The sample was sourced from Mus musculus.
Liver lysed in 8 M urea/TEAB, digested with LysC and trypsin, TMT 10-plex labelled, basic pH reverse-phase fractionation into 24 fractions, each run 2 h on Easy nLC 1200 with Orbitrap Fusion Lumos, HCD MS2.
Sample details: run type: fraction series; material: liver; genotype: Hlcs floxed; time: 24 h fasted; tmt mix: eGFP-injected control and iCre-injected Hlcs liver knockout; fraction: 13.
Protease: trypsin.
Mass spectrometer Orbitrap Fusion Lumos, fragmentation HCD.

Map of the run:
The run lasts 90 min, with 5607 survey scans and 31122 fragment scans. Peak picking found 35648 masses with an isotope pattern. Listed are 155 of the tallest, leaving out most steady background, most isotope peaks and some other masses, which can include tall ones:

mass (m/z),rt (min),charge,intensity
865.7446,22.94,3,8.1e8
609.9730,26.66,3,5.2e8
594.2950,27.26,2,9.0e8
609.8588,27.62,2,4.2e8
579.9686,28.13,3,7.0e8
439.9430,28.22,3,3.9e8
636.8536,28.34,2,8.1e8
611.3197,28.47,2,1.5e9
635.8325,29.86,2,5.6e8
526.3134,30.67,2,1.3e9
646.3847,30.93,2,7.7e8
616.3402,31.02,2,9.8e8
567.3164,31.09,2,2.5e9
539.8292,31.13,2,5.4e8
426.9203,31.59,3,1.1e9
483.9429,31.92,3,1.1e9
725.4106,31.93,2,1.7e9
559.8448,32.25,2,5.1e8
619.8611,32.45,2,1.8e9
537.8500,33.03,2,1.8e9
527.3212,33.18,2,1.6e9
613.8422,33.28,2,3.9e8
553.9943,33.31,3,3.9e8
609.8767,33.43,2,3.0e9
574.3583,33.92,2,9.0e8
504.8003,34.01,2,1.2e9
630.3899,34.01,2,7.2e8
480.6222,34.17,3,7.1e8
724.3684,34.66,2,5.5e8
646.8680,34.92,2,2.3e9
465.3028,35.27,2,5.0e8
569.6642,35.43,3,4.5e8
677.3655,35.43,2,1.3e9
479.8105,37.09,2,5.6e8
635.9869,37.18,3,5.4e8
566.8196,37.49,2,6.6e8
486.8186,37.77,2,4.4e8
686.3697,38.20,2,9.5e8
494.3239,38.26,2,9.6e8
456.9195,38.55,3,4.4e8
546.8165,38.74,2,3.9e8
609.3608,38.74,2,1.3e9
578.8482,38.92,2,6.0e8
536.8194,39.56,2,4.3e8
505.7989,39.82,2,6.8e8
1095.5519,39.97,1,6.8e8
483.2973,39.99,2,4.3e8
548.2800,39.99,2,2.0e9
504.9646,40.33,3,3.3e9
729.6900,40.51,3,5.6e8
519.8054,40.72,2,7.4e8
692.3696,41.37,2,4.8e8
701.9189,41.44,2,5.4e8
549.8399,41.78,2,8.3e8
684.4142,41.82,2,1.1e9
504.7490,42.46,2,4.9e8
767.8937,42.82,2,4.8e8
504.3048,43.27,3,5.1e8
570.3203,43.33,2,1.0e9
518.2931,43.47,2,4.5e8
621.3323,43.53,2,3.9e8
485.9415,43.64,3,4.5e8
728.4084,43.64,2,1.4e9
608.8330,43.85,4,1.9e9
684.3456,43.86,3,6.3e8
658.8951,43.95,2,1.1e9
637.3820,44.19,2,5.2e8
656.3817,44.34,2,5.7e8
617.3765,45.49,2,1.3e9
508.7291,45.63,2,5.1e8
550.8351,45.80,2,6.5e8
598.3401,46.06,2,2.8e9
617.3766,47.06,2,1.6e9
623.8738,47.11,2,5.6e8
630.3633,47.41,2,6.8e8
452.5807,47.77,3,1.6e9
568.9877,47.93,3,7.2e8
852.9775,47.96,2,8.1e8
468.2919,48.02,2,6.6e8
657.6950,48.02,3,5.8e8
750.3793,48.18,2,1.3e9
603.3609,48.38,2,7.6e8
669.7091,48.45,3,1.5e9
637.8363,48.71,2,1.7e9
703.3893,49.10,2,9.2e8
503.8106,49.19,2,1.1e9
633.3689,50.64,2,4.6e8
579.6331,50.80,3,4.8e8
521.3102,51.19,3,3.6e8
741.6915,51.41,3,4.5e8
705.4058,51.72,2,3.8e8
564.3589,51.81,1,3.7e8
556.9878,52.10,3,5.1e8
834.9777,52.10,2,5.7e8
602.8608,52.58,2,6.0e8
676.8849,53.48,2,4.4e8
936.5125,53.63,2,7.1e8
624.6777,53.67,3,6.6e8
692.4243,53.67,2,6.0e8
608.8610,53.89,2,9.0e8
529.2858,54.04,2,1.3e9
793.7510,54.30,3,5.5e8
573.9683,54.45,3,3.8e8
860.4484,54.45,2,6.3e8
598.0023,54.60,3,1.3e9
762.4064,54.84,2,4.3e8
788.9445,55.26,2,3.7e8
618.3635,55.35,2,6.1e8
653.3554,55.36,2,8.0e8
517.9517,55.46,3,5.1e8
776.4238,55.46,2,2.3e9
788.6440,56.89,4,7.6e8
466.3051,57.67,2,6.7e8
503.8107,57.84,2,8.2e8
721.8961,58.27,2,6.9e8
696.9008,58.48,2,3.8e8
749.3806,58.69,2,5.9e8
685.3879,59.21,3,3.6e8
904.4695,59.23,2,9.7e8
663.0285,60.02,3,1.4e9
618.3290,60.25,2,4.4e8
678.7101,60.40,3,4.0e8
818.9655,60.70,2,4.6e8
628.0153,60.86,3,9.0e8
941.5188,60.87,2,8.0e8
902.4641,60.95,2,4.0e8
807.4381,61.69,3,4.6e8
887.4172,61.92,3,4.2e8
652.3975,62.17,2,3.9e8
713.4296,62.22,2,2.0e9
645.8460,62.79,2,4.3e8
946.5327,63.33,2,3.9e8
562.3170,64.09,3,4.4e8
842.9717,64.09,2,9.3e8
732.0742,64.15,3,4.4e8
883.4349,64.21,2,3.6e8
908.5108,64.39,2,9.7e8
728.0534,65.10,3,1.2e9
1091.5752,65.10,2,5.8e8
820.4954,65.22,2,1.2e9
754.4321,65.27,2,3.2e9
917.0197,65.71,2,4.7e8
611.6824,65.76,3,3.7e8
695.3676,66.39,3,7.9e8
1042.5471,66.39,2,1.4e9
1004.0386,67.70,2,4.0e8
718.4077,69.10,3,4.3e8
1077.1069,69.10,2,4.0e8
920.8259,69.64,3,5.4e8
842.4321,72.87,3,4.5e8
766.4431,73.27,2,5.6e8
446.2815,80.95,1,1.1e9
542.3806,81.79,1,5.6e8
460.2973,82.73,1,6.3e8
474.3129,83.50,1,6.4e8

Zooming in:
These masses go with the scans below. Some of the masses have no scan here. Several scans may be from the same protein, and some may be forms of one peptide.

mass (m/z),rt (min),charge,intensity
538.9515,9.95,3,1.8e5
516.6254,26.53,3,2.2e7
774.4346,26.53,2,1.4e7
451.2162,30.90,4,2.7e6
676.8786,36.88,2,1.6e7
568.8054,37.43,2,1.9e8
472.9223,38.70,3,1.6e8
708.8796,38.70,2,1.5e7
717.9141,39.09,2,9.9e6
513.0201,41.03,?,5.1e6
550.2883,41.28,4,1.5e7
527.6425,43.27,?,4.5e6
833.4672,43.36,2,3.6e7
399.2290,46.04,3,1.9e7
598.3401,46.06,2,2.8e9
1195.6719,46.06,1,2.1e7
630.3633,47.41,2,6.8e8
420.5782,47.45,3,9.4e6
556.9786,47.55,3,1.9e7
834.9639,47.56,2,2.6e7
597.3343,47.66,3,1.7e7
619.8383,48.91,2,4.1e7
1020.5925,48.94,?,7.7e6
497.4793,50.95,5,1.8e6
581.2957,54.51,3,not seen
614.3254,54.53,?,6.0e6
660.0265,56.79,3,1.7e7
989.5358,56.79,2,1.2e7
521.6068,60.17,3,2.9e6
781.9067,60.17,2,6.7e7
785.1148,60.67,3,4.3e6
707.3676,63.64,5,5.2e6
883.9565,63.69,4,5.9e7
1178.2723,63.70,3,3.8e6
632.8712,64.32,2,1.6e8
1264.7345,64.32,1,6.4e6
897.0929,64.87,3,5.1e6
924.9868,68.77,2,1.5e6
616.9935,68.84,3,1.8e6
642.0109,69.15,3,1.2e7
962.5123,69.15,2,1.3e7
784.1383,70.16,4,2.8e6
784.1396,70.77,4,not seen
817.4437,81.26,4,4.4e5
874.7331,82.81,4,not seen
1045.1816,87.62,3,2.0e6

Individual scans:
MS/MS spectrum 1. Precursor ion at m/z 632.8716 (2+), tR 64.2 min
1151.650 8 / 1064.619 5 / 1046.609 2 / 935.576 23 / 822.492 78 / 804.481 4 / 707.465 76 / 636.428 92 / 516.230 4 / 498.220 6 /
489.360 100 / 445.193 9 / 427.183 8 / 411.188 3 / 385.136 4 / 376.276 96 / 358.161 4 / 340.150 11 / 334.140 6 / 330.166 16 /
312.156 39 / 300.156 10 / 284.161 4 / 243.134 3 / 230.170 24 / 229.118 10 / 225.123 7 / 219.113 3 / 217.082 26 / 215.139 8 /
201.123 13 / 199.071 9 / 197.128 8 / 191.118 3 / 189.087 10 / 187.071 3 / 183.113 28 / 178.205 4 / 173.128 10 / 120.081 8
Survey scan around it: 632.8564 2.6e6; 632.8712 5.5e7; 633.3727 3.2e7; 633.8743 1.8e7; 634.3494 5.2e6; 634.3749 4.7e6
Marked peaks:
376.276 y1
489.360 y2
636.428 y3
707.465 y4
822.492 y5
935.576 y6
1064.619 y7
1151.650 y8
201.123 b2
330.166 b3
804.481 y5-18
1046.609 y7-18
183.113 b2-18
312.156 b3-18
173.128 a2
187.071 int DA
189.087 int SE-28
191.118 int AF-28
199.071 int SE-18
215.139 int EL-28
217.082 int SE
219.113 int AF
225.123 int EL-18
229.118 int LD
243.134 int EL
300.156 int LDA
334.140 int DAF
340.150 int ELD-18
358.161 int ELD
445.193 int SELD
120.081 immonium F
230.170 intact tag
Matches:
  ISELDAFLK(+229.16) (prob. 0.99)

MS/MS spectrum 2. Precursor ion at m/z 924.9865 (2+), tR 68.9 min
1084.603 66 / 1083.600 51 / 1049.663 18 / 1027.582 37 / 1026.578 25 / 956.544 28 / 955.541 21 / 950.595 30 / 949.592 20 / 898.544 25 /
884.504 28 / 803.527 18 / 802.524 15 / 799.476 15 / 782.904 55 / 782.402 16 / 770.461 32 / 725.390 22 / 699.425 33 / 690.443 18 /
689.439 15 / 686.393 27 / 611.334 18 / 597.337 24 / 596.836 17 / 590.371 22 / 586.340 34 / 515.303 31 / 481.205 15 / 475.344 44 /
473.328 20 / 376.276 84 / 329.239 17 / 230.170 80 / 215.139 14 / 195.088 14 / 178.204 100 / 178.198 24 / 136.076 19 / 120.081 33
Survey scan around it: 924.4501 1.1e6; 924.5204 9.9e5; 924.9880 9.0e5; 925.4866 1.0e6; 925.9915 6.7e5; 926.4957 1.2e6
Marked peaks:
329.239 b1
515.303 b3
586.340 b4
699.425 b5
770.461 b6
884.504 b7
955.541 b8
1026.578 b9
1083.600 b10
782.402 b14^2
481.205 int HLDD
230.170 intact tag
1084.603 b10 iso1
Matches:
  (+229.16)-VADALANAAGHLDDLPG (prob. 0.99)

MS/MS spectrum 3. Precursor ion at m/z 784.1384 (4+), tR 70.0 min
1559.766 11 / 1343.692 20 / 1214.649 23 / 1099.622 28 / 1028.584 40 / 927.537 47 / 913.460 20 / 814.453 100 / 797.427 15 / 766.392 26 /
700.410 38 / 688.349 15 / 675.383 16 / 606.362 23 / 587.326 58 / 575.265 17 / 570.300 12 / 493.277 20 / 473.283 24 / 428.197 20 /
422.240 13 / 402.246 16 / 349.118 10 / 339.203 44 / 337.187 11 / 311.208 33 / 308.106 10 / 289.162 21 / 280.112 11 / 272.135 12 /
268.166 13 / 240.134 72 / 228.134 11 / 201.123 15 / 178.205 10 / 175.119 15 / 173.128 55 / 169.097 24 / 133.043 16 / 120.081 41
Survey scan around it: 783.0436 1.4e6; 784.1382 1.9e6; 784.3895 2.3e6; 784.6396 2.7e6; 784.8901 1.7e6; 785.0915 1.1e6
Marked peaks:
175.119 y1
289.162 y2
402.246 y3
473.283 y4
587.326 y5
700.410 y6
814.453 y7
927.537 y8
1028.584 y9
1099.622 y10
1214.649 y11
1343.692 y12
1559.766 y14
201.123 b2
272.135 y2-17
570.300 y5-17
797.427 y7-17
422.240 b5-18
675.383 b8-18
173.128 a2
169.097 int PA
228.134 int LN
240.134 int PAA
268.166 int VPA
280.112 int C(+57.02)F-28
308.106 int C(+57.02)F
339.203 int VPAA
349.118 int SGGM(+15.99)
428.197 int PGIC(+57.02)
493.277 int PAAVPG
575.265 int PGIC(+57.02)F
688.349 int PGIC(+57.02)FL
120.081 immonium F
133.043 immonium C(cam)
Matches:
  TVPAAVPGIC(+57.02)FLSGGM(+15.99)SEEDATLNLNAINR (prob. 0.80)
  TVPAAVP(+15.99)GIC(+57.02)FLSGGMSEEDATLNLNAINR (prob. 0.10)
Same sequence; the site is what is uncertain.

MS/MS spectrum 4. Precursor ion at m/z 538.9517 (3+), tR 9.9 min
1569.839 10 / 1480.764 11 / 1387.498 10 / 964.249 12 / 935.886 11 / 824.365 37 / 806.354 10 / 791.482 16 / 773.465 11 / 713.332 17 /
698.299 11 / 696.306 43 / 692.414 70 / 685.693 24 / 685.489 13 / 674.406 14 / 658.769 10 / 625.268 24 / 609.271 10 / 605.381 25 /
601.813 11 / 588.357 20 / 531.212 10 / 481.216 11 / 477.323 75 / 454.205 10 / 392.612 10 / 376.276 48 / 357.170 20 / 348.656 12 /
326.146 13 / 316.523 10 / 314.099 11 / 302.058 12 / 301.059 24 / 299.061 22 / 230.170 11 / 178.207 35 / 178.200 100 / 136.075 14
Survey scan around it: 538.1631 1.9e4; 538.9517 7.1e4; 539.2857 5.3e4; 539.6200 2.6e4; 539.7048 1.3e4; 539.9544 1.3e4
Marked peaks:
376.276 y1
477.323 y2
605.381 y3
692.414 y4
791.482 y5
454.205 b4
625.268 b6
696.306 b7
348.656 b7^2
824.365 b8
588.357 y3-17
674.406 y4-18
773.465 y5-18
806.354 b8-18
230.170 intact tag
Matches:
  SQHTGNAQVSQTK(+229.16) (prob. 0.99)

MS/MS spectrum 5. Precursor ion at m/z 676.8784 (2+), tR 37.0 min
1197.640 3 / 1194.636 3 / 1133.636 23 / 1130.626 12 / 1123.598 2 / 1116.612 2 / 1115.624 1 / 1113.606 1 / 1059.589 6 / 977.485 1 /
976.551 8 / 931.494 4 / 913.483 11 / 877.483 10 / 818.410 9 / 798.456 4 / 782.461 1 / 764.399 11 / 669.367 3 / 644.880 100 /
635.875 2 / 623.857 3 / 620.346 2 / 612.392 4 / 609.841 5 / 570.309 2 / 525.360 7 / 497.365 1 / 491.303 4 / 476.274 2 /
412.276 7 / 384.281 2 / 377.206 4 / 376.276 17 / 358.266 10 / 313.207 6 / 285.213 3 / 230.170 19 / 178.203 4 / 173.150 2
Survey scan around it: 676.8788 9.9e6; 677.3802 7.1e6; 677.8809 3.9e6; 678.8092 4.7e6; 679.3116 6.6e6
Marked peaks:
376.276 y1
491.303 y2
620.346 y3
764.399 y5
877.483 y6
976.551 y7
377.206 b1
476.274 b2
977.485 b7
358.266 y1-18
412.276 b2-64
525.360 b3-64
612.392 b4-64
798.456 b6-64
913.483 b7-64
644.880 precursor-64^2
230.170 intact tag
Matches:
  (+229.16)-M(+15.99)VLSGEDK(+229.16) (prob. 0.99)

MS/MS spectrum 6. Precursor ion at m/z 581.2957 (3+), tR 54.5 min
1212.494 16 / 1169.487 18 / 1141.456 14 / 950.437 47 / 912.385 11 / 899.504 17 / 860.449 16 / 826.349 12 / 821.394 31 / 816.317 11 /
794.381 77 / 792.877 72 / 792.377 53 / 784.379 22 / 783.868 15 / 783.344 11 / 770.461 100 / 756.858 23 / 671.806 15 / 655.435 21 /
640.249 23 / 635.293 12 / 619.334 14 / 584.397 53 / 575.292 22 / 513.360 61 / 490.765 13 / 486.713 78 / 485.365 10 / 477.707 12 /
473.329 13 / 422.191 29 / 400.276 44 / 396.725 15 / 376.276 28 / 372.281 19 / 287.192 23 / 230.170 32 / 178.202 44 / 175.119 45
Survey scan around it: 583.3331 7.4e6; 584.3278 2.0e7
Marked peaks:
175.119 y1
635.293 y6
821.394 y8
486.713 y9^2
671.806 y13^2
287.192 b1
400.276 b2
513.360 b3
584.397 b4
655.435 b5
770.461 b6
477.707 y9-18^2
1141.456 y11-17
1212.494 y12-17
372.281 a2
485.365 a3
575.292 precursor-18^3
230.170 intact tag
Matches:
  (+229.16)-GILAADESVGTMGNR, carrying a sodium ion in place of a proton (+21.982 Da) at an undetermined site (prob. 0.90)

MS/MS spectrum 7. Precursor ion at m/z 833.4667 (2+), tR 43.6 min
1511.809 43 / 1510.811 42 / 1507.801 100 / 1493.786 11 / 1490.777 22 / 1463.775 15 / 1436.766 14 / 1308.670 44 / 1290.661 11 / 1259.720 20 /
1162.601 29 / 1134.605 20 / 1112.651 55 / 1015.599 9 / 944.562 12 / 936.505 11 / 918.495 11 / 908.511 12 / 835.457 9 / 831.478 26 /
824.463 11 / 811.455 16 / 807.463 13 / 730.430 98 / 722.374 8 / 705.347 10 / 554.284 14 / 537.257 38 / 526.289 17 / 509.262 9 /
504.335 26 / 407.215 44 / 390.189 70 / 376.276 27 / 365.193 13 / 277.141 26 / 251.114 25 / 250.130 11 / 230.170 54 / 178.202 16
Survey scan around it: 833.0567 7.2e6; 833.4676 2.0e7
Marked peaks:
376.276 y1
504.335 y2
730.430 y4
831.478 y5
944.562 y6
1015.599 y7
1112.651 y8
1259.720 y9
251.114 b2
407.215 b3
554.284 b4
722.374 b6
835.457 b7
936.505 b8
1162.601 b10
1290.661 b11
390.189 b3-17
537.257 b4-17
705.347 b6-17
918.495 b8-18
526.289 a4
807.463 a7
908.511 a8
1134.605 a10
824.463 precursor-18^2
230.170 intact tag
Matches:
  (+42.01)-AHRFPALTPEQK(+229.16) (prob. 0.99)

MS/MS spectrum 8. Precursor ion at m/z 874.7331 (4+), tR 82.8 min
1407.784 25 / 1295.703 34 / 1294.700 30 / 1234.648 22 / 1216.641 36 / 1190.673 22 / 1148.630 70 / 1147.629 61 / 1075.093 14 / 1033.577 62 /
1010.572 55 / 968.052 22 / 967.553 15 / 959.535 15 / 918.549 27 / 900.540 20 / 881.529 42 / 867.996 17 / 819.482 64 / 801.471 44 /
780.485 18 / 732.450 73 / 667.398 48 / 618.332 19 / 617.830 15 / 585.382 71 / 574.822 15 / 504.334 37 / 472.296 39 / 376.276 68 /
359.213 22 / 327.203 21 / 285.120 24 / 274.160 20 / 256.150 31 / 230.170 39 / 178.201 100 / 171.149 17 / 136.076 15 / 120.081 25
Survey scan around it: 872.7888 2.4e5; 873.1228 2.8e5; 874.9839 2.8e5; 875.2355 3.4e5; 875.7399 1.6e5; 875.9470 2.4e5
Marked peaks:
376.276 y1
504.334 y2
667.398 y3
780.485 y4
881.529 y5
1010.572 y6
1294.700 y8
1407.784 y9
967.553 y15^2
1075.093 y17^2
359.213 b1
472.296 b2
585.382 b3
732.450 b4
819.482 b5
918.549 b6
1033.577 b7
1147.629 b8
1234.648 b9
801.471 b5-18
900.540 b6-18
1216.641 b9-18
327.203 int IGGV
120.081 immonium F
136.076 immonium Y
230.170 intact tag
968.052 y15^2 iso1
1148.630 b8 iso1
1295.703 y8 iso1
Matches:
  (+229.16)-ELLFSVDNSISQSIGGVILFHETLYQK(+229.16) (prob. 0.99)

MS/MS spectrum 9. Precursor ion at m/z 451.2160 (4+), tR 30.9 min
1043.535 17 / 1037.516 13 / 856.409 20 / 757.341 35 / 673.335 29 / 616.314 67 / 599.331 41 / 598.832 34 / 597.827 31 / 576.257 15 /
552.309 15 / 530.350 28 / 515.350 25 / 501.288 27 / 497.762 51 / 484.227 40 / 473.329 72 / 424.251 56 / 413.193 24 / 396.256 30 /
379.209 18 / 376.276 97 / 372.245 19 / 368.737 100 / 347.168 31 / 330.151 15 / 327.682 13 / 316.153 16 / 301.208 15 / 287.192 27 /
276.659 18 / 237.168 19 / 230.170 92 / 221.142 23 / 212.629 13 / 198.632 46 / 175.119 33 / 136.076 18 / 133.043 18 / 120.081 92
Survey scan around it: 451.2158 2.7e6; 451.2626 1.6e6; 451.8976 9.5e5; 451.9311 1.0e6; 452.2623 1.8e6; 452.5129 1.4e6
Marked peaks:
175.119 y1
347.168 y3
484.227 y4
757.341 y6
856.409 y7
287.192 b1
424.251 b2
212.629 b2^2
552.309 b3
276.659 b3^2
396.256 a2
413.193 int HQF
120.081 immonium F
133.043 immonium C(cam)
230.170 intact tag
Matches:
  (+229.16)-GHQFSC(+57.02)VC(+57.02)LHGDR (prob. 0.99)

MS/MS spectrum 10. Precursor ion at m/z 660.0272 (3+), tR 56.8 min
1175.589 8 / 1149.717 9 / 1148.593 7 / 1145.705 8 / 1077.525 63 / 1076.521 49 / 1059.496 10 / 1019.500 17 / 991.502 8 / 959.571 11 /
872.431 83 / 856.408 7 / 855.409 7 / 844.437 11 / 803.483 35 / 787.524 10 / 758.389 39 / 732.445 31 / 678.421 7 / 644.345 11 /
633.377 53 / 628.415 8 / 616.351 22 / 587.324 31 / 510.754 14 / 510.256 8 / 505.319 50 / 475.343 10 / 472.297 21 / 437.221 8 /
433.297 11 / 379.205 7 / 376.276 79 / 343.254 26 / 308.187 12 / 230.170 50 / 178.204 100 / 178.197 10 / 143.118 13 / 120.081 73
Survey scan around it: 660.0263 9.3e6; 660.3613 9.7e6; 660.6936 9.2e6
Marked peaks:
376.276 y1
505.319 y2
633.377 y3
732.445 y4
803.483 y5
959.571 y7
343.254 b1
472.297 b2
587.324 b3
644.345 b4
758.389 b5
872.431 b6
1019.500 b7
1076.521 b8
1175.589 b9
616.351 y3-17
308.187 y3-18^2
855.409 b6-17
1059.496 b8-17
844.437 a6
991.502 a7
120.081 immonium F
230.170 intact tag
856.408 b6-17 iso1
1077.525 b8 iso1
Matches:
  (+229.16)-IEDGNNFGVAVQEK(+229.16) (prob. 0.99)

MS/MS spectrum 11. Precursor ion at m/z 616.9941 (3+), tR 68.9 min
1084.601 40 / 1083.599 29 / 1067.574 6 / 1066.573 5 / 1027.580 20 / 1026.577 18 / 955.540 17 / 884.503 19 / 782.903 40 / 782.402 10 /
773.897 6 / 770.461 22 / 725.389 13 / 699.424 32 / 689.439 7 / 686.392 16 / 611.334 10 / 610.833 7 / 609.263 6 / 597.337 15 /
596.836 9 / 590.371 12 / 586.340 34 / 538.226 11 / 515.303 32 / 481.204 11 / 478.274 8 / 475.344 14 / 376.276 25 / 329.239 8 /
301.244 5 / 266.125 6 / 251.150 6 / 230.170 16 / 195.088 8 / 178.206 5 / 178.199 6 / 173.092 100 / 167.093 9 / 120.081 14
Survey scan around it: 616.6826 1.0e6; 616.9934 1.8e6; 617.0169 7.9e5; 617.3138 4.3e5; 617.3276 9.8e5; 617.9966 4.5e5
Same neutral mass as scan 2, in a different charge state and at about the same time. Recurring here: that scan's b4, b5, b6, b7, b8, b9, b10 and b14^2.
Marked peaks:
173.092 y2
329.239 b1
515.303 b3
586.340 b4
699.424 b5
770.461 b6
884.503 b7
955.540 b8
1026.577 b9
1083.599 b10
610.833 b11^2
782.402 b14^2
1066.573 b10-17
301.244 a1
167.093 int GH-28
195.088 int GH
251.150 int HL
266.125 int AGH
481.204 int HLDD
230.170 intact tag
611.334 b11^2 iso1
1027.580 b9 iso1
1067.574 b10-17 iso1
Matches:
  (+229.16)-VADALANAAGHLDDLPG (prob. 0.99)

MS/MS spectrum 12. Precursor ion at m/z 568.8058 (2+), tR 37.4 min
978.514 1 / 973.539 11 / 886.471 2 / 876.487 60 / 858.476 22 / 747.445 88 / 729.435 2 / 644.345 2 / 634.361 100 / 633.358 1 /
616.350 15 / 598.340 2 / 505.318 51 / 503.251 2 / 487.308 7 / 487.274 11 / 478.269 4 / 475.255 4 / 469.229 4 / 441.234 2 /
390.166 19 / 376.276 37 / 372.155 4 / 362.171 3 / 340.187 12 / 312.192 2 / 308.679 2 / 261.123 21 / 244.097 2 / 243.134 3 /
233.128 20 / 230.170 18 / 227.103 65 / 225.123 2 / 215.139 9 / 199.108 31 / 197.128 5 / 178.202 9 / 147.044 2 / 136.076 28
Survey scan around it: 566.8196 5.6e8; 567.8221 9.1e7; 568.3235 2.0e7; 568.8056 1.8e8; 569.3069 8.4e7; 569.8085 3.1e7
Marked peaks:
376.276 y1
505.318 y2
634.361 y3
747.445 y4
876.487 y5
973.539 y6
487.274 y6^2
261.123 b2
390.166 b3
503.251 b4
487.308 y2-18
616.350 y3-18
729.435 y4-18
858.476 y5-18
478.269 y6-18^2
372.155 b3-18
233.128 a2
362.171 a3
475.255 a4
199.108 int PE-28
215.139 int EI-28
225.123 int EI-18
227.103 int PE
243.134 int EI
340.187 int PEI
469.229 int PEIE
136.076 immonium Y
230.170 intact tag
Matches:
  YPEIEEK(+229.16) (prob. 0.99)

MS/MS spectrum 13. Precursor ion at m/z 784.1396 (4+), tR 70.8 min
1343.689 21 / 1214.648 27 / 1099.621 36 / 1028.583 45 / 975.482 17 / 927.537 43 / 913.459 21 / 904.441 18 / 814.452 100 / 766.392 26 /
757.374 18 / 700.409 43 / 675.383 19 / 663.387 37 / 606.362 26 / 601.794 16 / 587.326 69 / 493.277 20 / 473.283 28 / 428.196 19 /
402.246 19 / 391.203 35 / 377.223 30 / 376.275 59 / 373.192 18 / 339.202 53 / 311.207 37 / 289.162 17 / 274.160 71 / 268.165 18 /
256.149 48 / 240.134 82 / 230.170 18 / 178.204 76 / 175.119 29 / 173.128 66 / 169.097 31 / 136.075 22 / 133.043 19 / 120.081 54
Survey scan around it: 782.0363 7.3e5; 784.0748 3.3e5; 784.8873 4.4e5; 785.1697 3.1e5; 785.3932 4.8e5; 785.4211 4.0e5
Marked peaks:
175.119 y1
289.162 y2
402.246 y3
473.283 y4
587.326 y5
700.409 y6
814.452 y7
927.537 y8
1028.583 y9
1099.621 y10
1214.648 y11
1343.689 y12
675.383 b8-18
173.128 a2
169.097 int PA
240.134 int PAA
268.165 int VPA
339.202 int VPAA
428.196 int PGIC(+57.02)
493.277 int PAAVPG
120.081 immonium F
133.043 immonium C(cam)
Matches:
  TVPAAVPGIC(+57.02)FLSGGM(+15.99)SEEDATLNLNAINR (prob. 0.80)
  TVPAAVP(+15.99)GIC(+57.02)FLSGGMSEEDATLNLNAINR (prob. 0.10)
Same sequence; the site is what is uncertain.

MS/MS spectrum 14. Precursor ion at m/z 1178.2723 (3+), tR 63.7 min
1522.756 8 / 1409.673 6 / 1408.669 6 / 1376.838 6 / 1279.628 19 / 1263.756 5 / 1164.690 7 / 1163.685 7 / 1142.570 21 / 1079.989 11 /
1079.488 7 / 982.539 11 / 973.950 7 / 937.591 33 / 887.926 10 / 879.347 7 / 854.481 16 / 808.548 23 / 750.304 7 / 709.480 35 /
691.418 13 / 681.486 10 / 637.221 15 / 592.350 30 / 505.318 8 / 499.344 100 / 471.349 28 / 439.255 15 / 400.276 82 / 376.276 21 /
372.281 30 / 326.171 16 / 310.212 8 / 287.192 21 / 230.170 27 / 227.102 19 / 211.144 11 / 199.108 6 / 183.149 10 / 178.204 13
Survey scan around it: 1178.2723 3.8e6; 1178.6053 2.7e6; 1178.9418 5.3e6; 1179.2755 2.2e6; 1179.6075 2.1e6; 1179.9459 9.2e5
Marked peaks:
376.276 y1
505.318 y2
592.350 y3
691.418 y4
854.481 y5
982.539 y6
1142.570 y7
1279.628 y8
1408.669 y9
1079.488 y16^2
287.192 b1
400.276 b2
499.344 b3
709.480 b5
808.548 b6
937.591 b7
1163.685 b9
372.281 a2
471.349 a3
681.486 a5
183.149 int PI-28
199.108 int EP-28
211.144 int PI
227.102 int EP
310.212 int LVP
326.171 int VEP
439.255 int PIVE
637.221 int PDGDHD
230.170 intact tag
1079.989 y16^2 iso1
1164.690 b9 iso1
1409.673 y9 iso1
Matches:
  (+229.16)-GLVPIVEPEVLPDGDHDLEHC(+57.02)QYVSEK(+229.16) (prob. 0.99)

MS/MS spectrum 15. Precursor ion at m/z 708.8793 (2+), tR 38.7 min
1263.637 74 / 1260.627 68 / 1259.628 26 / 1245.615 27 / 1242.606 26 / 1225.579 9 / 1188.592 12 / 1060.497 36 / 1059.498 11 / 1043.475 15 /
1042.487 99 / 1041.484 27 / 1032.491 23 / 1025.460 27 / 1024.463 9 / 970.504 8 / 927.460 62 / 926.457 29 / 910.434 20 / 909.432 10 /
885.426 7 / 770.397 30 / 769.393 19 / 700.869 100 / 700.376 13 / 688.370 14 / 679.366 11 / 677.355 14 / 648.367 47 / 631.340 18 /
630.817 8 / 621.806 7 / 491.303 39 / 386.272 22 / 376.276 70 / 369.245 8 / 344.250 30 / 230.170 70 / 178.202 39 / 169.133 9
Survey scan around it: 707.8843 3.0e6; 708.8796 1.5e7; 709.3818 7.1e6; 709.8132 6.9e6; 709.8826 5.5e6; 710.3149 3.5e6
Marked peaks:
376.276 y1
491.303 y2
769.393 y4
386.272 b1
648.367 b3
926.457 b5
1041.484 b6
631.340 b3-17
909.432 b5-17
1024.463 b6-17
230.170 intact tag
Matches:
  (+229.16)-RFDYDDK(+229.16) (prob. 0.98)

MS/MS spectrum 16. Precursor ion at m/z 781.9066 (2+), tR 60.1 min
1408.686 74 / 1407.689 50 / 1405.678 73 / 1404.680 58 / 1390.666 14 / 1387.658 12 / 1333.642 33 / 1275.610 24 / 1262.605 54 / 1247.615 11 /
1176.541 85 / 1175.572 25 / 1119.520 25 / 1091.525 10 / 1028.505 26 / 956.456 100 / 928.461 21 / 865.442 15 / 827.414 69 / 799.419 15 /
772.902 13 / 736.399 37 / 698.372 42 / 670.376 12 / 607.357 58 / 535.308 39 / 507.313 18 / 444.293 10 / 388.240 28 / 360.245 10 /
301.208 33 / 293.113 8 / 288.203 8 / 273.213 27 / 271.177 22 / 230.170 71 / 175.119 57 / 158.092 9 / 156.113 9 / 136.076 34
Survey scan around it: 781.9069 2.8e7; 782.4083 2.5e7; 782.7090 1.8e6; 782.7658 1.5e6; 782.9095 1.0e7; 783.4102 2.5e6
Marked peaks:
175.119 y1
288.203 y2
444.293 y4
607.357 y5
736.399 y6
865.442 y7
1028.505 y8
1175.572 y9
1262.605 y10
301.208 b1
388.240 b2
535.308 b3
698.372 b4
827.414 b5
956.456 b6
1119.520 b7
1176.541 b8
1275.610 b9
158.092 y1-17
271.177 y2-17
273.213 a1
360.245 a2
507.313 a3
670.376 a4
799.419 a5
928.461 a6
1091.525 a7
1247.615 a9
772.902 precursor-18^2
293.113 int YE
136.076 immonium Y
230.170 intact tag
Matches:
  (+229.16)-ASFYEEYGVIR (prob. 0.99)

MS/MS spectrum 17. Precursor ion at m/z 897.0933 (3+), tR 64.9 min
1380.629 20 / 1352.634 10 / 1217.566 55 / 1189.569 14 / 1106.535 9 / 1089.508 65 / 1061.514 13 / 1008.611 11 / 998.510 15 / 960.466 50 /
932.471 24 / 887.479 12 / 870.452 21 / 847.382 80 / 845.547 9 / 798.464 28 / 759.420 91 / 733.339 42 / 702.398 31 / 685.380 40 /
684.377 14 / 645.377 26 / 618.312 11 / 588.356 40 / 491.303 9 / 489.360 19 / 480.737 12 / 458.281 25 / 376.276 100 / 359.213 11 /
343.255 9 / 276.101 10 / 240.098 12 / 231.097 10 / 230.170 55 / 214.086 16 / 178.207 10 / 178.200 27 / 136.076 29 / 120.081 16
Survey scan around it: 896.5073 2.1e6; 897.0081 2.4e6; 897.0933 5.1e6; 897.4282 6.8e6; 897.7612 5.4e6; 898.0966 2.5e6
Marked peaks:
376.276 y1
491.303 y2
588.356 y3
645.377 y4
702.398 y5
759.420 y6
887.479 y7
343.255 b1
458.281 b2
618.312 b3
733.339 b4
847.382 b5
960.466 b6
1089.508 b7
1217.566 b8
1380.629 b9
870.452 y7-17
998.510 y8-17
932.471 a6
1061.514 a7
1189.569 a8
1352.634 a9
276.101 int M(+15.99)Q
120.081 immonium F
136.076 immonium Y
230.170 intact tag
Matches:
  (+229.16)-IDC(+57.02)DNLEQYFM(+15.99)QQGGGPDK(+229.16) (prob. 0.99)

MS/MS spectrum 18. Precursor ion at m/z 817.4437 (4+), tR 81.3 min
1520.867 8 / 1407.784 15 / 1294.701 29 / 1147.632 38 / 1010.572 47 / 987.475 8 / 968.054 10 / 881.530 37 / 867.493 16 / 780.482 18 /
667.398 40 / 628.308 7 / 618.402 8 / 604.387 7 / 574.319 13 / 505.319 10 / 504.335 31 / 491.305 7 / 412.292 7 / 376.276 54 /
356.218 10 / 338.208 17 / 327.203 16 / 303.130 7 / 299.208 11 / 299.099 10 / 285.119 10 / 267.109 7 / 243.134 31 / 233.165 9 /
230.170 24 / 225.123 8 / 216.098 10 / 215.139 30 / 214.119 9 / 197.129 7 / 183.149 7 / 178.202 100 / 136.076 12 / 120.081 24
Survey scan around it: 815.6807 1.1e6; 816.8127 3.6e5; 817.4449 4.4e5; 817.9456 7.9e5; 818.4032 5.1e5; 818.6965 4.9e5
Compared with scan 8, this peptide measures about 229.16 Da lighter. Shared peaks include scan 8's y1, y2, y3, y4, y5, y6, y8 and y9. Shifted by that mass: scan 8's b2 to 243.134, b3 to 356.218.
Marked peaks:
376.276 y1
504.335 y2
667.398 y3
780.482 y4
881.530 y5
1010.572 y6
1147.632 y7
574.319 y7^2
1294.701 y8
1407.784 y9
1520.867 y10
867.493 y13^2
243.134 b2
356.218 b3
225.123 b2-18
338.208 b3-18
987.475 b9-18
215.139 a2
214.119 int GGV
216.098 int SQ
267.109 int HE
285.119 int SQS-18
303.130 int SQS
327.203 int IGGV
120.081 immonium F
136.076 immonium Y
230.170 intact tag
Matches:
  ELLFSVDNSISQSIGGVILFHETLYQK(+229.16) (prob. 0.99)

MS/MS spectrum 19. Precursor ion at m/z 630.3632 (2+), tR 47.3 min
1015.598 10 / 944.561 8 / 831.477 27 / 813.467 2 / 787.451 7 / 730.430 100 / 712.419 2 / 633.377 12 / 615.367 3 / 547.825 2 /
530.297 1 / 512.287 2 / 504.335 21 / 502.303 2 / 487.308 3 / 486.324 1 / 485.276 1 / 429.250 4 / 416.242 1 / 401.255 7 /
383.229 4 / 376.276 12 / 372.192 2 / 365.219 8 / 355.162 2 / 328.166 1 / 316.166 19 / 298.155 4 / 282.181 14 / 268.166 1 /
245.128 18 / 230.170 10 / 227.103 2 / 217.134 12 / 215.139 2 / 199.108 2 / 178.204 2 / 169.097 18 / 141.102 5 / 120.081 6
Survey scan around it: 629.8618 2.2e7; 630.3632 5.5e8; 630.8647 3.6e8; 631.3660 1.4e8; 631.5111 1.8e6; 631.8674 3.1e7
Compared with scan 7, the neutral mass is about 406.21 Da lighter. The peaks in common include scan 7's y1, y2, y4, y5, y6 and y7. Shifted by that mass: that scan's b6 to 316.166 (b3 here), b7 to 429.250 (b4 here), b8 to 530.297 (b5 here).
Marked peaks:
376.276 y1
504.335 y2
633.377 y3
730.430 y4
831.477 y5
416.242 y5^2
944.561 y6
1015.598 y7
245.128 b2
316.166 b3
429.250 b4
530.297 b5
486.324 y2-18
487.308 y2-17
615.367 y3-18
712.419 y4-18
813.467 y5-18
547.825 y8-18^2
298.155 b3-18
512.287 b5-18
217.134 a2
401.255 a4
502.303 a5
141.102 int PA-28
169.097 int PA
199.108 int TP
215.139 int LT
227.103 int PE
282.181 int PAL
355.162 int PEQ
383.229 int PALT
120.081 immonium F
230.170 intact tag
Matches:
  FPALTPEQK(+229.16) (prob. 0.99)

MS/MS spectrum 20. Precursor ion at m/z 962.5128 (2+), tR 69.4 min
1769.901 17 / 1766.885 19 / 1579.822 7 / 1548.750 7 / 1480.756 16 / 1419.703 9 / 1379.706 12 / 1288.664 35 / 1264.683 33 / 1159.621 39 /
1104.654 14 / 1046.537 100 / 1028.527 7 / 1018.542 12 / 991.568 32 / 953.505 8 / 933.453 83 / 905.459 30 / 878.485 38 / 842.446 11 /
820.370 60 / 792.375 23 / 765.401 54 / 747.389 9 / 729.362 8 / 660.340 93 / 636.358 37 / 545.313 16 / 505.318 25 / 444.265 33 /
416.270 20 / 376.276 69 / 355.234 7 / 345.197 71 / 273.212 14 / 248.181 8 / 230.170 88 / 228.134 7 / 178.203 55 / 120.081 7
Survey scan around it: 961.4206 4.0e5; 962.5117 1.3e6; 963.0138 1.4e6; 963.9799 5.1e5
Marked peaks:
376.276 y1
505.318 y2
636.358 y3
765.401 y4
878.485 y5
991.568 y6
1104.654 y7
1264.683 y8
1379.706 y9
1480.756 y10
1579.822 y11
345.197 b1
444.265 b2
545.313 b3
660.340 b4
820.370 b5
933.453 b6
1046.537 b7
1159.621 b8
1288.664 b9
1419.703 b10
1548.750 b11
747.389 y4-18
1028.527 b7-18
416.270 a2
792.375 a5
905.459 a6
1018.542 a7
953.505 precursor-18^2
230.170 intact tag
Matches:
  (+229.16)-DVTDC(+57.02)LLIEMEK(+229.16) (prob. 0.99)

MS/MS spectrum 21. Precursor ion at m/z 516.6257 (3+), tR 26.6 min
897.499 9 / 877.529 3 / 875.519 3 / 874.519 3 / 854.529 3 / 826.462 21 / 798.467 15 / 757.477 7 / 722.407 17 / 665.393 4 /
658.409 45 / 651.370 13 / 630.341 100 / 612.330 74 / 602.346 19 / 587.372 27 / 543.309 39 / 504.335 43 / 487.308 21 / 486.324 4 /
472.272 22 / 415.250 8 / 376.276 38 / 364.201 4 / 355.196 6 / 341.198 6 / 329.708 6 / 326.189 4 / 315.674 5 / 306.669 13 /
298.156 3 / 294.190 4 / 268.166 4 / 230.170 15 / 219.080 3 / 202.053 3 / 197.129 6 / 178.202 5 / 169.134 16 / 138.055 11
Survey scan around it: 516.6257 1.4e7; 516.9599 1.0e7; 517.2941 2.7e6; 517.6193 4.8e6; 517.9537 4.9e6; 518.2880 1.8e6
Marked peaks:
376.276 y1
504.335 y2
651.370 y3
326.189 y3^2
722.407 y4
415.250 b2
472.272 b3
543.309 b4
630.341 b5
826.462 b7
897.499 b8
486.324 y2-18
487.308 y2-17
587.372 y3-64
294.190 y3-64^2
658.409 y4-64
757.477 y5-64
854.529 y6-64
612.330 b5-18
602.346 a5
798.467 a7
169.134 int PV-28
197.129 int PV
219.080 int AM(+15.99)
268.166 int PVA
355.196 int ASPV
230.170 intact tag
Matches:
  (+229.16)-GQGASPVAM(+15.99)QK(+229.16) (prob. 0.99)

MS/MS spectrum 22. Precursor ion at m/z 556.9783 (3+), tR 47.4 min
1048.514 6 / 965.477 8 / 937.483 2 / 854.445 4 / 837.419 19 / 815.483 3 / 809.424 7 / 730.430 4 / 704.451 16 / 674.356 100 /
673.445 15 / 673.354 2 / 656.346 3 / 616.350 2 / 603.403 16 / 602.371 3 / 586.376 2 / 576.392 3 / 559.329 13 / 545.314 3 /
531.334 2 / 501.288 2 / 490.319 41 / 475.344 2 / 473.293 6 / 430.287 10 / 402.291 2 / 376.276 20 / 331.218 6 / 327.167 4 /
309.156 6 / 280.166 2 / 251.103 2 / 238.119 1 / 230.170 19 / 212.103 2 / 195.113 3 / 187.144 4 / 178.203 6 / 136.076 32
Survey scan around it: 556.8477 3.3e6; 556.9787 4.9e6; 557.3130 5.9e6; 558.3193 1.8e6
Marked peaks:
376.276 y1
490.319 y2
603.403 y3
704.451 y4
331.218 b1
430.287 b2
559.329 b3
674.356 b4
837.419 b5
965.477 b6
473.293 y2-17
586.376 y3-17
815.483 y5-17
656.346 b4-18
1048.514 b7-18
402.291 a2
531.334 a3
809.424 a5
937.483 a6
136.076 immonium Y
230.170 intact tag
Matches:
  (+229.16)-TVEDYQTLNK(+229.16) (prob. 0.99)

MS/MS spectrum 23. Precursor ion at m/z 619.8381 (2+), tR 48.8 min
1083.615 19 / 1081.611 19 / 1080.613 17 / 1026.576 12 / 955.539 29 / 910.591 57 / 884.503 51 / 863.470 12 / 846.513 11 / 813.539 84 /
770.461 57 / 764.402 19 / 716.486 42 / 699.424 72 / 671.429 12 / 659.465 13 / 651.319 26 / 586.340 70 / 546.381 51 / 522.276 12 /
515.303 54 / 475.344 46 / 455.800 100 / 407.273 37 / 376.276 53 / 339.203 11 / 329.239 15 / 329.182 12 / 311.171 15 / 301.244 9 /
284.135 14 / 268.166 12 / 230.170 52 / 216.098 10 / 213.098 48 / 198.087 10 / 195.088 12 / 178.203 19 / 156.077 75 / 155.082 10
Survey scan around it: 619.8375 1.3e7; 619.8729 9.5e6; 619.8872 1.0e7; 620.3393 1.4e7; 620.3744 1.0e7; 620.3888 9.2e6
Relative to scan 2, this peptide measures about 610.30 Da lighter. The peaks in common include that scan's b1, b3, b4, b5, b6, b7, b8 and b9.
Marked peaks:
156.077 y1
213.098 y2
284.135 y3
329.239 b1
515.303 b3
586.340 b4
699.424 b5
770.461 b6
884.503 b7
955.539 b8
1026.576 b9
195.088 y2-18
301.244 a1
671.429 a5
230.170 intact tag
Matches:
  (+229.16)-VADALANAAGH (prob. 0.99)

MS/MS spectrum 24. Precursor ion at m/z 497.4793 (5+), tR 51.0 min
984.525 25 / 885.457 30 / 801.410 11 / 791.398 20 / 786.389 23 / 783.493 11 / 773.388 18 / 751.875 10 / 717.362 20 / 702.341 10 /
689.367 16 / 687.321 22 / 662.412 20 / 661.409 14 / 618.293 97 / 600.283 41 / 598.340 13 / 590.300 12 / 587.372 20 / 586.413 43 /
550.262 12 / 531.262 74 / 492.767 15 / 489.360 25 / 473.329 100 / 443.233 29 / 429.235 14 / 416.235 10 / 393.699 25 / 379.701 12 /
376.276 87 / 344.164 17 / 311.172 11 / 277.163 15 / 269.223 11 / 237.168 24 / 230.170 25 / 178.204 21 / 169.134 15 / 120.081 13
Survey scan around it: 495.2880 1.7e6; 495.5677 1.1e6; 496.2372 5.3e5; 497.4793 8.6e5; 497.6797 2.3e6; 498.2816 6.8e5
Marked peaks:
376.276 y1
473.329 y2
237.168 y2^2
587.372 y3
783.493 y5
416.235 b2
531.262 b3
618.293 b4
717.362 b5
702.341 b11^2
751.875 b12^2
801.410 b13^2
600.283 b4-18
590.300 a4
689.367 a5
311.172 int PVN
550.262 int PDTVH
687.321 int PDTVHH
230.170 intact tag
Matches:
  (+229.16)-GEDSVPDTVHHVVVPVNPK(+229.16) (prob. 0.99)

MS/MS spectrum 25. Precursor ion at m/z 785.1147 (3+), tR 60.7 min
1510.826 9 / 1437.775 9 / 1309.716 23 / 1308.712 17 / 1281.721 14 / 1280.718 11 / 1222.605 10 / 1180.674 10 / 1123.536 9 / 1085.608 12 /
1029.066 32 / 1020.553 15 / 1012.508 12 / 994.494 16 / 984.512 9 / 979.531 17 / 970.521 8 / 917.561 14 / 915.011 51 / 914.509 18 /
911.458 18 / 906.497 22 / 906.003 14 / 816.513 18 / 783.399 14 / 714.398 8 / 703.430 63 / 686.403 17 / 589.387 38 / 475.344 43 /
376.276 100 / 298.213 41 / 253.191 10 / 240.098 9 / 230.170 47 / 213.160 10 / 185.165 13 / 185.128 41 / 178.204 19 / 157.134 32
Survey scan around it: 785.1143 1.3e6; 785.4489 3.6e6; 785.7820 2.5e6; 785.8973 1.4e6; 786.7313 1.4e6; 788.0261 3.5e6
Marked peaks:
376.276 y1
475.344 y2
589.387 y3
703.430 y4
816.513 y5
917.561 y6
914.509 y14^2
185.128 b2
298.213 b3
1308.712 b12
686.403 y4-17
906.003 y14-17^2
970.521 y15-17^2
157.134 a2
1280.718 a12
185.165 int IV-28
213.160 int IV
230.170 intact tag
906.497 y14-17^2 iso1
1281.721 a12 iso1
1309.716 b12 iso1
Matches:
  ALIVEPSRELAEQTLNNVK(+229.16) (prob. 0.99)

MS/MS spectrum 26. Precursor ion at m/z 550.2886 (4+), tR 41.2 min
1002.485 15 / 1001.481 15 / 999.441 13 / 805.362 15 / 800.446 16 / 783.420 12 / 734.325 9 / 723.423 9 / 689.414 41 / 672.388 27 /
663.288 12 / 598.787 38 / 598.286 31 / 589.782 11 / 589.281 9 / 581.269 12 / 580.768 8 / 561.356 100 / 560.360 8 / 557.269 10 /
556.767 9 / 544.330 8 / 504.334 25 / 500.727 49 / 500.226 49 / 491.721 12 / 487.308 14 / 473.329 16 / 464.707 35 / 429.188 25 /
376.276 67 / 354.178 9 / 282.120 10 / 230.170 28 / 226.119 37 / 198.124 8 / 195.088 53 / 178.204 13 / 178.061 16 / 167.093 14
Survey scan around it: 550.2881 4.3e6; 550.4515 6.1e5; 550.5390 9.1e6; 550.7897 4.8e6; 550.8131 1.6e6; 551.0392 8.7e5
Marked peaks:
376.276 y1
504.334 y2
561.356 y3
689.414 y4
195.088 b2
282.120 b3
429.188 b4
663.288 b6
464.707 b9^2
999.441 b10
500.226 b10^2
556.767 b11^2
487.308 y2-17
544.330 y3-17
672.388 y4-17
800.446 y5-17
598.286 b12-18^2
167.093 a2
198.124 int PQ-28
226.119 int PQ
354.178 int PQQ
230.170 intact tag
500.727 b10^2 iso1
557.269 b11^2 iso1
598.787 b12-18^2 iso1
Matches:
  GHSFSFHGAALTAPQQGQK(+229.16) (prob. 0.99)

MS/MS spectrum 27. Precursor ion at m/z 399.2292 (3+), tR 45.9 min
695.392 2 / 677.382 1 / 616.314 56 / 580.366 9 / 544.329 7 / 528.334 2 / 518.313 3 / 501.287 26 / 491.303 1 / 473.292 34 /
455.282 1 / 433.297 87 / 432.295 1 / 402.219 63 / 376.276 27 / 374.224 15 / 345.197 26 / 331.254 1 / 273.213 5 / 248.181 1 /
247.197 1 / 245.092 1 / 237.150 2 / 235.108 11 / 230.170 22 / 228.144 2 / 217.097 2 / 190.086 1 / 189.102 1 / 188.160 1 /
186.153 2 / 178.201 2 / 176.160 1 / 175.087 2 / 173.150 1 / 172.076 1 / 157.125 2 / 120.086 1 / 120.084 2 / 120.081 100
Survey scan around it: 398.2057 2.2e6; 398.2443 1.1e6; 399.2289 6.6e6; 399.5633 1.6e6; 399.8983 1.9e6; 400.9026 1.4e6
Marked peaks:
376.276 y1
433.297 y2
580.366 y3
695.392 y4
345.197 b1
402.219 b2
501.287 b3
616.314 b4
677.382 y4-18
374.224 a2
473.292 a3
120.081 immonium F
230.170 intact tag
Matches:
  (+229.16)-DGVDFGK(+229.16) (prob. 0.99)

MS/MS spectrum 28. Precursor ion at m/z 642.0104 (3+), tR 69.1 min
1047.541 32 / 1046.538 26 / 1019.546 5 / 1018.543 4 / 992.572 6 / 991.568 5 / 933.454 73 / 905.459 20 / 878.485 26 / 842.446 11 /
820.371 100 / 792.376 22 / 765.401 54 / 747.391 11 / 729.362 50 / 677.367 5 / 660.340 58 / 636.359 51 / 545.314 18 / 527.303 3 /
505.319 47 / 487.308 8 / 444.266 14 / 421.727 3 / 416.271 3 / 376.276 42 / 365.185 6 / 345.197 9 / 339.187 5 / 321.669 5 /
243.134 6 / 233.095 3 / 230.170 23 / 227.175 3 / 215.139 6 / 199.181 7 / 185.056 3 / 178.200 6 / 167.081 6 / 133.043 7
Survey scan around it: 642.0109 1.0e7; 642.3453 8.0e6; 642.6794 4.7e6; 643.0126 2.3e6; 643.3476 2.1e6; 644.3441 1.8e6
Same neutral mass as scan 20, at another charge and at about the same time. The peaks in common include scan 20's b6, b7, y1, y2, y3, y4, y5 and y6.
Marked peaks:
376.276 y1
505.319 y2
636.359 y3
765.401 y4
878.485 y5
991.568 y6
345.197 b1
444.266 b2
545.314 b3
660.340 b4
820.371 b5
933.454 b6
1046.538 b7
487.308 y2-18
747.391 y4-18
527.303 b3-18
416.271 a2
792.376 a5
905.459 a6
1018.543 a7
199.181 int LL-28
215.139 int IE-28
227.175 int LL
243.134 int IE
133.043 immonium C(cam)
230.170 intact tag
992.572 y6 iso1
1019.546 a7 iso1
1047.541 b7 iso1
Matches:
  (+229.16)-DVTDC(+57.02)LLIEMEK(+229.16) (prob. 0.99)

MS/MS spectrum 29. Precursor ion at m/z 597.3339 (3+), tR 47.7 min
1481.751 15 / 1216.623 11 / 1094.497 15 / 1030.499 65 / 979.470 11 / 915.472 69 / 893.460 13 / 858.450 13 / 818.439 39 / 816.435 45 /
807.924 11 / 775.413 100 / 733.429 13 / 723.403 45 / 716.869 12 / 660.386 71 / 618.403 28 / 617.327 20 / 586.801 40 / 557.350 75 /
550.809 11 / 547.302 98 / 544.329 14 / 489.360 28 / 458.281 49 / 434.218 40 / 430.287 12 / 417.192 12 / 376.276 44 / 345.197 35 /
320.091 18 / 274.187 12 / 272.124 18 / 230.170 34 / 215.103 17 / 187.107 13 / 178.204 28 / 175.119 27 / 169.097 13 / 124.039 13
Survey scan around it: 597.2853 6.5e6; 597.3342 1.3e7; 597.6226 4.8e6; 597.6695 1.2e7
Marked peaks:
376.276 y1
489.360 y2
618.403 y3
733.429 y4
893.460 y5
617.327 y8^2
723.403 y10^2
345.197 b1
458.281 b2
557.350 b3
586.801 b8^2
1216.623 y8-17
430.287 a2
230.170 intact tag
Matches:
  (+229.16)-DLVPSRC(+57.02)DELK(+229.16) (prob. 0.99)

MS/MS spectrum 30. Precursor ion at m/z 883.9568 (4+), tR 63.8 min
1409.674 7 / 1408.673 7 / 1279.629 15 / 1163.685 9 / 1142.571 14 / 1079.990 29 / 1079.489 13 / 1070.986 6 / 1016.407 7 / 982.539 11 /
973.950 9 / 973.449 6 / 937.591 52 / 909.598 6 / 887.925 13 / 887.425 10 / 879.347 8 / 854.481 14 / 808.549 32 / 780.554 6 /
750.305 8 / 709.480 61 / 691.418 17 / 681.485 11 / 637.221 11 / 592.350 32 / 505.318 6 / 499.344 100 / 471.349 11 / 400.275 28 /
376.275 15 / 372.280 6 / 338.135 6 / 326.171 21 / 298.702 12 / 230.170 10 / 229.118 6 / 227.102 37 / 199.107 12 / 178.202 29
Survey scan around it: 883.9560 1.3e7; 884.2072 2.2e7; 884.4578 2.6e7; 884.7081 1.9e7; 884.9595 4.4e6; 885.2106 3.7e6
Same neutral mass as scan 14, in a different charge state and at about the same time. Shared peaks include scan 14's y3, y4, y5, y6, y7, y8, y9 and y16^2.
Marked peaks:
376.275 y1
505.318 y2
592.350 y3
691.418 y4
854.481 y5
982.539 y6
1142.571 y7
1279.629 y8
1408.673 y9
887.425 y12^2
973.449 y14^2
1079.489 y16^2
400.275 b2
499.344 b3
709.480 b5
808.549 b6
937.591 b7
1163.685 b9
372.280 a2
471.349 a3
681.485 a5
780.554 a6
909.598 a7
199.107 int EP-28
227.102 int EP
229.118 int VE
326.171 int VEP
637.221 int PDGDHD
230.170 intact tag
887.925 y12^2 iso1
973.950 y14^2 iso1
1079.990 y16^2 iso1
1409.674 y9 iso1
Matches:
  (+229.16)-GLVPIVEPEVLPDGDHDLEHC(+57.02)QYVSEK(+229.16) (prob. 0.99)

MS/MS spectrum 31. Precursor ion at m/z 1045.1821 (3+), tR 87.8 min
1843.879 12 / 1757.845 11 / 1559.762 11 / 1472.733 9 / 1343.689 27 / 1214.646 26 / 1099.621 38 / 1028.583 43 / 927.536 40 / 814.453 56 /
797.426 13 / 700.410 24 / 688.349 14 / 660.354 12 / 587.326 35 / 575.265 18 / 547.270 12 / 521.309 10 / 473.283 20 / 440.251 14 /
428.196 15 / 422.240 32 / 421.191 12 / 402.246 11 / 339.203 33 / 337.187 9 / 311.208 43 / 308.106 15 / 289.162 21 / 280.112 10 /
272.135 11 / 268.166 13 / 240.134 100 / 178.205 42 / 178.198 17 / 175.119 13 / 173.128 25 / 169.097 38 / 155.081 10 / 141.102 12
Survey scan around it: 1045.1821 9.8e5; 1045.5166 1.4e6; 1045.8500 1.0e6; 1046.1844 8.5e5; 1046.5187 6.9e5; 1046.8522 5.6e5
Marked peaks:
175.119 y1
289.162 y2
402.246 y3
473.283 y4
587.326 y5
700.410 y6
814.453 y7
927.536 y8
1028.583 y9
1099.621 y10
1214.646 y11
1343.689 y12
1472.733 y13
1559.762 y14
440.251 b5
272.135 y2-17
797.426 y7-17
1843.879 y18-64
422.240 b5-18
521.309 b6-18
173.128 a2
141.102 int PA-28
155.081 int PG
169.097 int PA
240.134 int PAA
268.166 int VPA
280.112 int C(+57.02)F-28
308.106 int C(+57.02)F
339.203 int VPAA
421.191 int IC(+57.02)F
428.196 int PGIC(+57.02)
575.265 int PGIC(+57.02)F
688.349 int PGIC(+57.02)FL
Matches:
  TVPAAVPGIC(+57.02)FLSGGM(+15.99)SEEDATLNLNAINR (prob. 0.65)
  TVPAAVP(+15.99)GIC(+57.02)FLSGGMSEEDATLNLNAINR (prob. 0.35)
Same sequence; the site is what is uncertain.

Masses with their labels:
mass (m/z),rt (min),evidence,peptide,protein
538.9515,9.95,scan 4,SQHTGNAQVSQTK(+229.16),Ddx1
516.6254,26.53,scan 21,(+229.16)-GQGASPVAM(+15.99)QK(+229.16),Vcl
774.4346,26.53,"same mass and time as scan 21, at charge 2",(+229.16)-GQGASPVAM(+15.99)QK(+229.16),Vcl
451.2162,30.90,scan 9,(+229.16)-GHQFSC(+57.02)VC(+57.02)LHGDR,Ddx1
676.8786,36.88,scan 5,(+229.16)-M(+15.99)VLSGEDK(+229.16),Hba-a1
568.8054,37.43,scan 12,YPEIEEK(+229.16),Cyp2e1
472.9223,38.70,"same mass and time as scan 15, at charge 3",(+229.16)-RFDYDDK(+229.16),Cyp2e1
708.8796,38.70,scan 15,(+229.16)-RFDYDDK(+229.16),Cyp2e1
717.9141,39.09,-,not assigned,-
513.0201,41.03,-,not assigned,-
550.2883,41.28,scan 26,GHSFSFHGAALTAPQQGQK(+229.16),H6pd
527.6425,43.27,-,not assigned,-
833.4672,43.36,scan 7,(+42.01)-AHRFPALTPEQK(+229.16),Aldob
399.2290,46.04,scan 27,(+229.16)-DGVDFGK(+229.16),Aldob
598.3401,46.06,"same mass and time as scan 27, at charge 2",(+229.16)-DGVDFGK(+229.16),Aldob
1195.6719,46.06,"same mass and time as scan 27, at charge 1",(+229.16)-DGVDFGK(+229.16),Aldob
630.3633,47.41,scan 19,FPALTPEQK(+229.16),Aldob
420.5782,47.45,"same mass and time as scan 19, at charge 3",FPALTPEQK(+229.16),Aldob
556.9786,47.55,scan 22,(+229.16)-TVEDYQTLNK(+229.16),H6pd
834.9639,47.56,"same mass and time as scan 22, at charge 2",(+229.16)-TVEDYQTLNK(+229.16),H6pd
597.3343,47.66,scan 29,(+229.16)-DLVPSRC(+57.02)DELK(+229.16),H6pd
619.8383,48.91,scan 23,(+229.16)-VADALANAAGH,Hba-a1
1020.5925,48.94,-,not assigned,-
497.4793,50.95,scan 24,(+229.16)-GEDSVPDTVHHVVVPVNPK(+229.16),Ddx1
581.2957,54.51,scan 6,(+229.16)-GILAADESVGTMGNR with a sodium ion in place of a proton (+21.982 Da); the site is not settled,Aldob
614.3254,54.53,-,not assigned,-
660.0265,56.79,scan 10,(+229.16)-IEDGNNFGVAVQEK(+229.16),Psme1
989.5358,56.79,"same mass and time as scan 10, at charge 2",(+229.16)-IEDGNNFGVAVQEK(+229.16),Psme1
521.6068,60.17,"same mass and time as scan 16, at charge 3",(+229.16)-ASFYEEYGVIR,H6pd
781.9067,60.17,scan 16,(+229.16)-ASFYEEYGVIR,H6pd
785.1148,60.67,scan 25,ALIVEPSRELAEQTLNNVK(+229.16),Ddx1
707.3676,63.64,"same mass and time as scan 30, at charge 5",(+229.16)-GLVPIVEPEVLPDGDHDLEHC(+57.02)QYVSEK(+229.16),Aldob
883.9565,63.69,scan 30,(+229.16)-GLVPIVEPEVLPDGDHDLEHC(+57.02)QYVSEK(+229.16),Aldob
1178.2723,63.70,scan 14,(+229.16)-GLVPIVEPEVLPDGDHDLEHC(+57.02)QYVSEK(+229.16),Aldob
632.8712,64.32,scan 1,ISELDAFLK(+229.16),Psme1
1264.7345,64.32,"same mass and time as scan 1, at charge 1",ISELDAFLK(+229.16),Psme1
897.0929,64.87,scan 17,(+229.16)-IDC(+57.02)DNLEQYFM(+15.99)QQGGGPDK(+229.16),Ddx1
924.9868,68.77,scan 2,(+229.16)-VADALANAAGHLDDLPG,Hba-a1
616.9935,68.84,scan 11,(+229.16)-VADALANAAGHLDDLPG,Hba-a1
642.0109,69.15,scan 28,(+229.16)-DVTDC(+57.02)LLIEMEK(+229.16),Cyp2e1
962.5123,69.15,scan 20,(+229.16)-DVTDC(+57.02)LLIEMEK(+229.16),Cyp2e1
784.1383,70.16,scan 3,TVPAAVPGIC(+57.02)FLSGGM(+15.99)SEEDATLNLNAINR (site uncertain),Aldob
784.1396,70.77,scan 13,TVPAAVPGIC(+57.02)FLSGGM(+15.99)SEEDATLNLNAINR (site uncertain),Aldob
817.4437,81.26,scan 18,ELLFSVDNSISQSIGGVILFHETLYQK(+229.16),Aldob
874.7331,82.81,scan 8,(+229.16)-ELLFSVDNSISQSIGGVILFHETLYQK(+229.16),Aldob
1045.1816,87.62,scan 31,TVPAAVPGIC(+57.02)FLSGGM(+15.99)SEEDATLNLNAINR (site uncertain),Aldob

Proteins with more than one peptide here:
- Scans 1 and 10: 2 peptides of Proteasome activator complex subunit 1 (Psme1, P97371). These scans cover residues 37-45 and 142-155 of its 249 residues.
- Scans 2, 5, 11 and 23: 3 peptides of Alpha globin 1 (Hba-a1, Q91VB8). These scans cover residues 1-8 and 63-79 of its 142 residues.
- Scans 3, 6, 7, 8, 13, 14, 18, 19, 27, 30 and 31: 7 peptides of Fructose-bisphosphate aldolase B (Aldob, Q91Y97). These scans cover residues 2-13, 29-43, 61-87, 141-147, 182-208 and 260-289 of its 364 residues.
- Scans 4, 9, 17, 24 and 25: 5 peptides of ATP-dependent RNA helicase DDX1 (Ddx1, Q91VR5). These scans cover residues 269-281, 289-307, 433-451, 517-535 and 537-549 of its 740 residues.
- Scans 12, 15, 20 and 28: 3 peptides of Cytochrome P450 2E1 (Cyp2e1, Q05421). These scans cover residues 188-194, 264-275 and 318-324 of its 493 residues.
- Scans 16, 22, 26 and 29: 4 peptides of GDH/6PGL endoplasmic bifunctional protein (H6pd, Q8CFX1). These scans cover residues 54-72, 86-96, 110-119 and 248-258 of its 789 residues.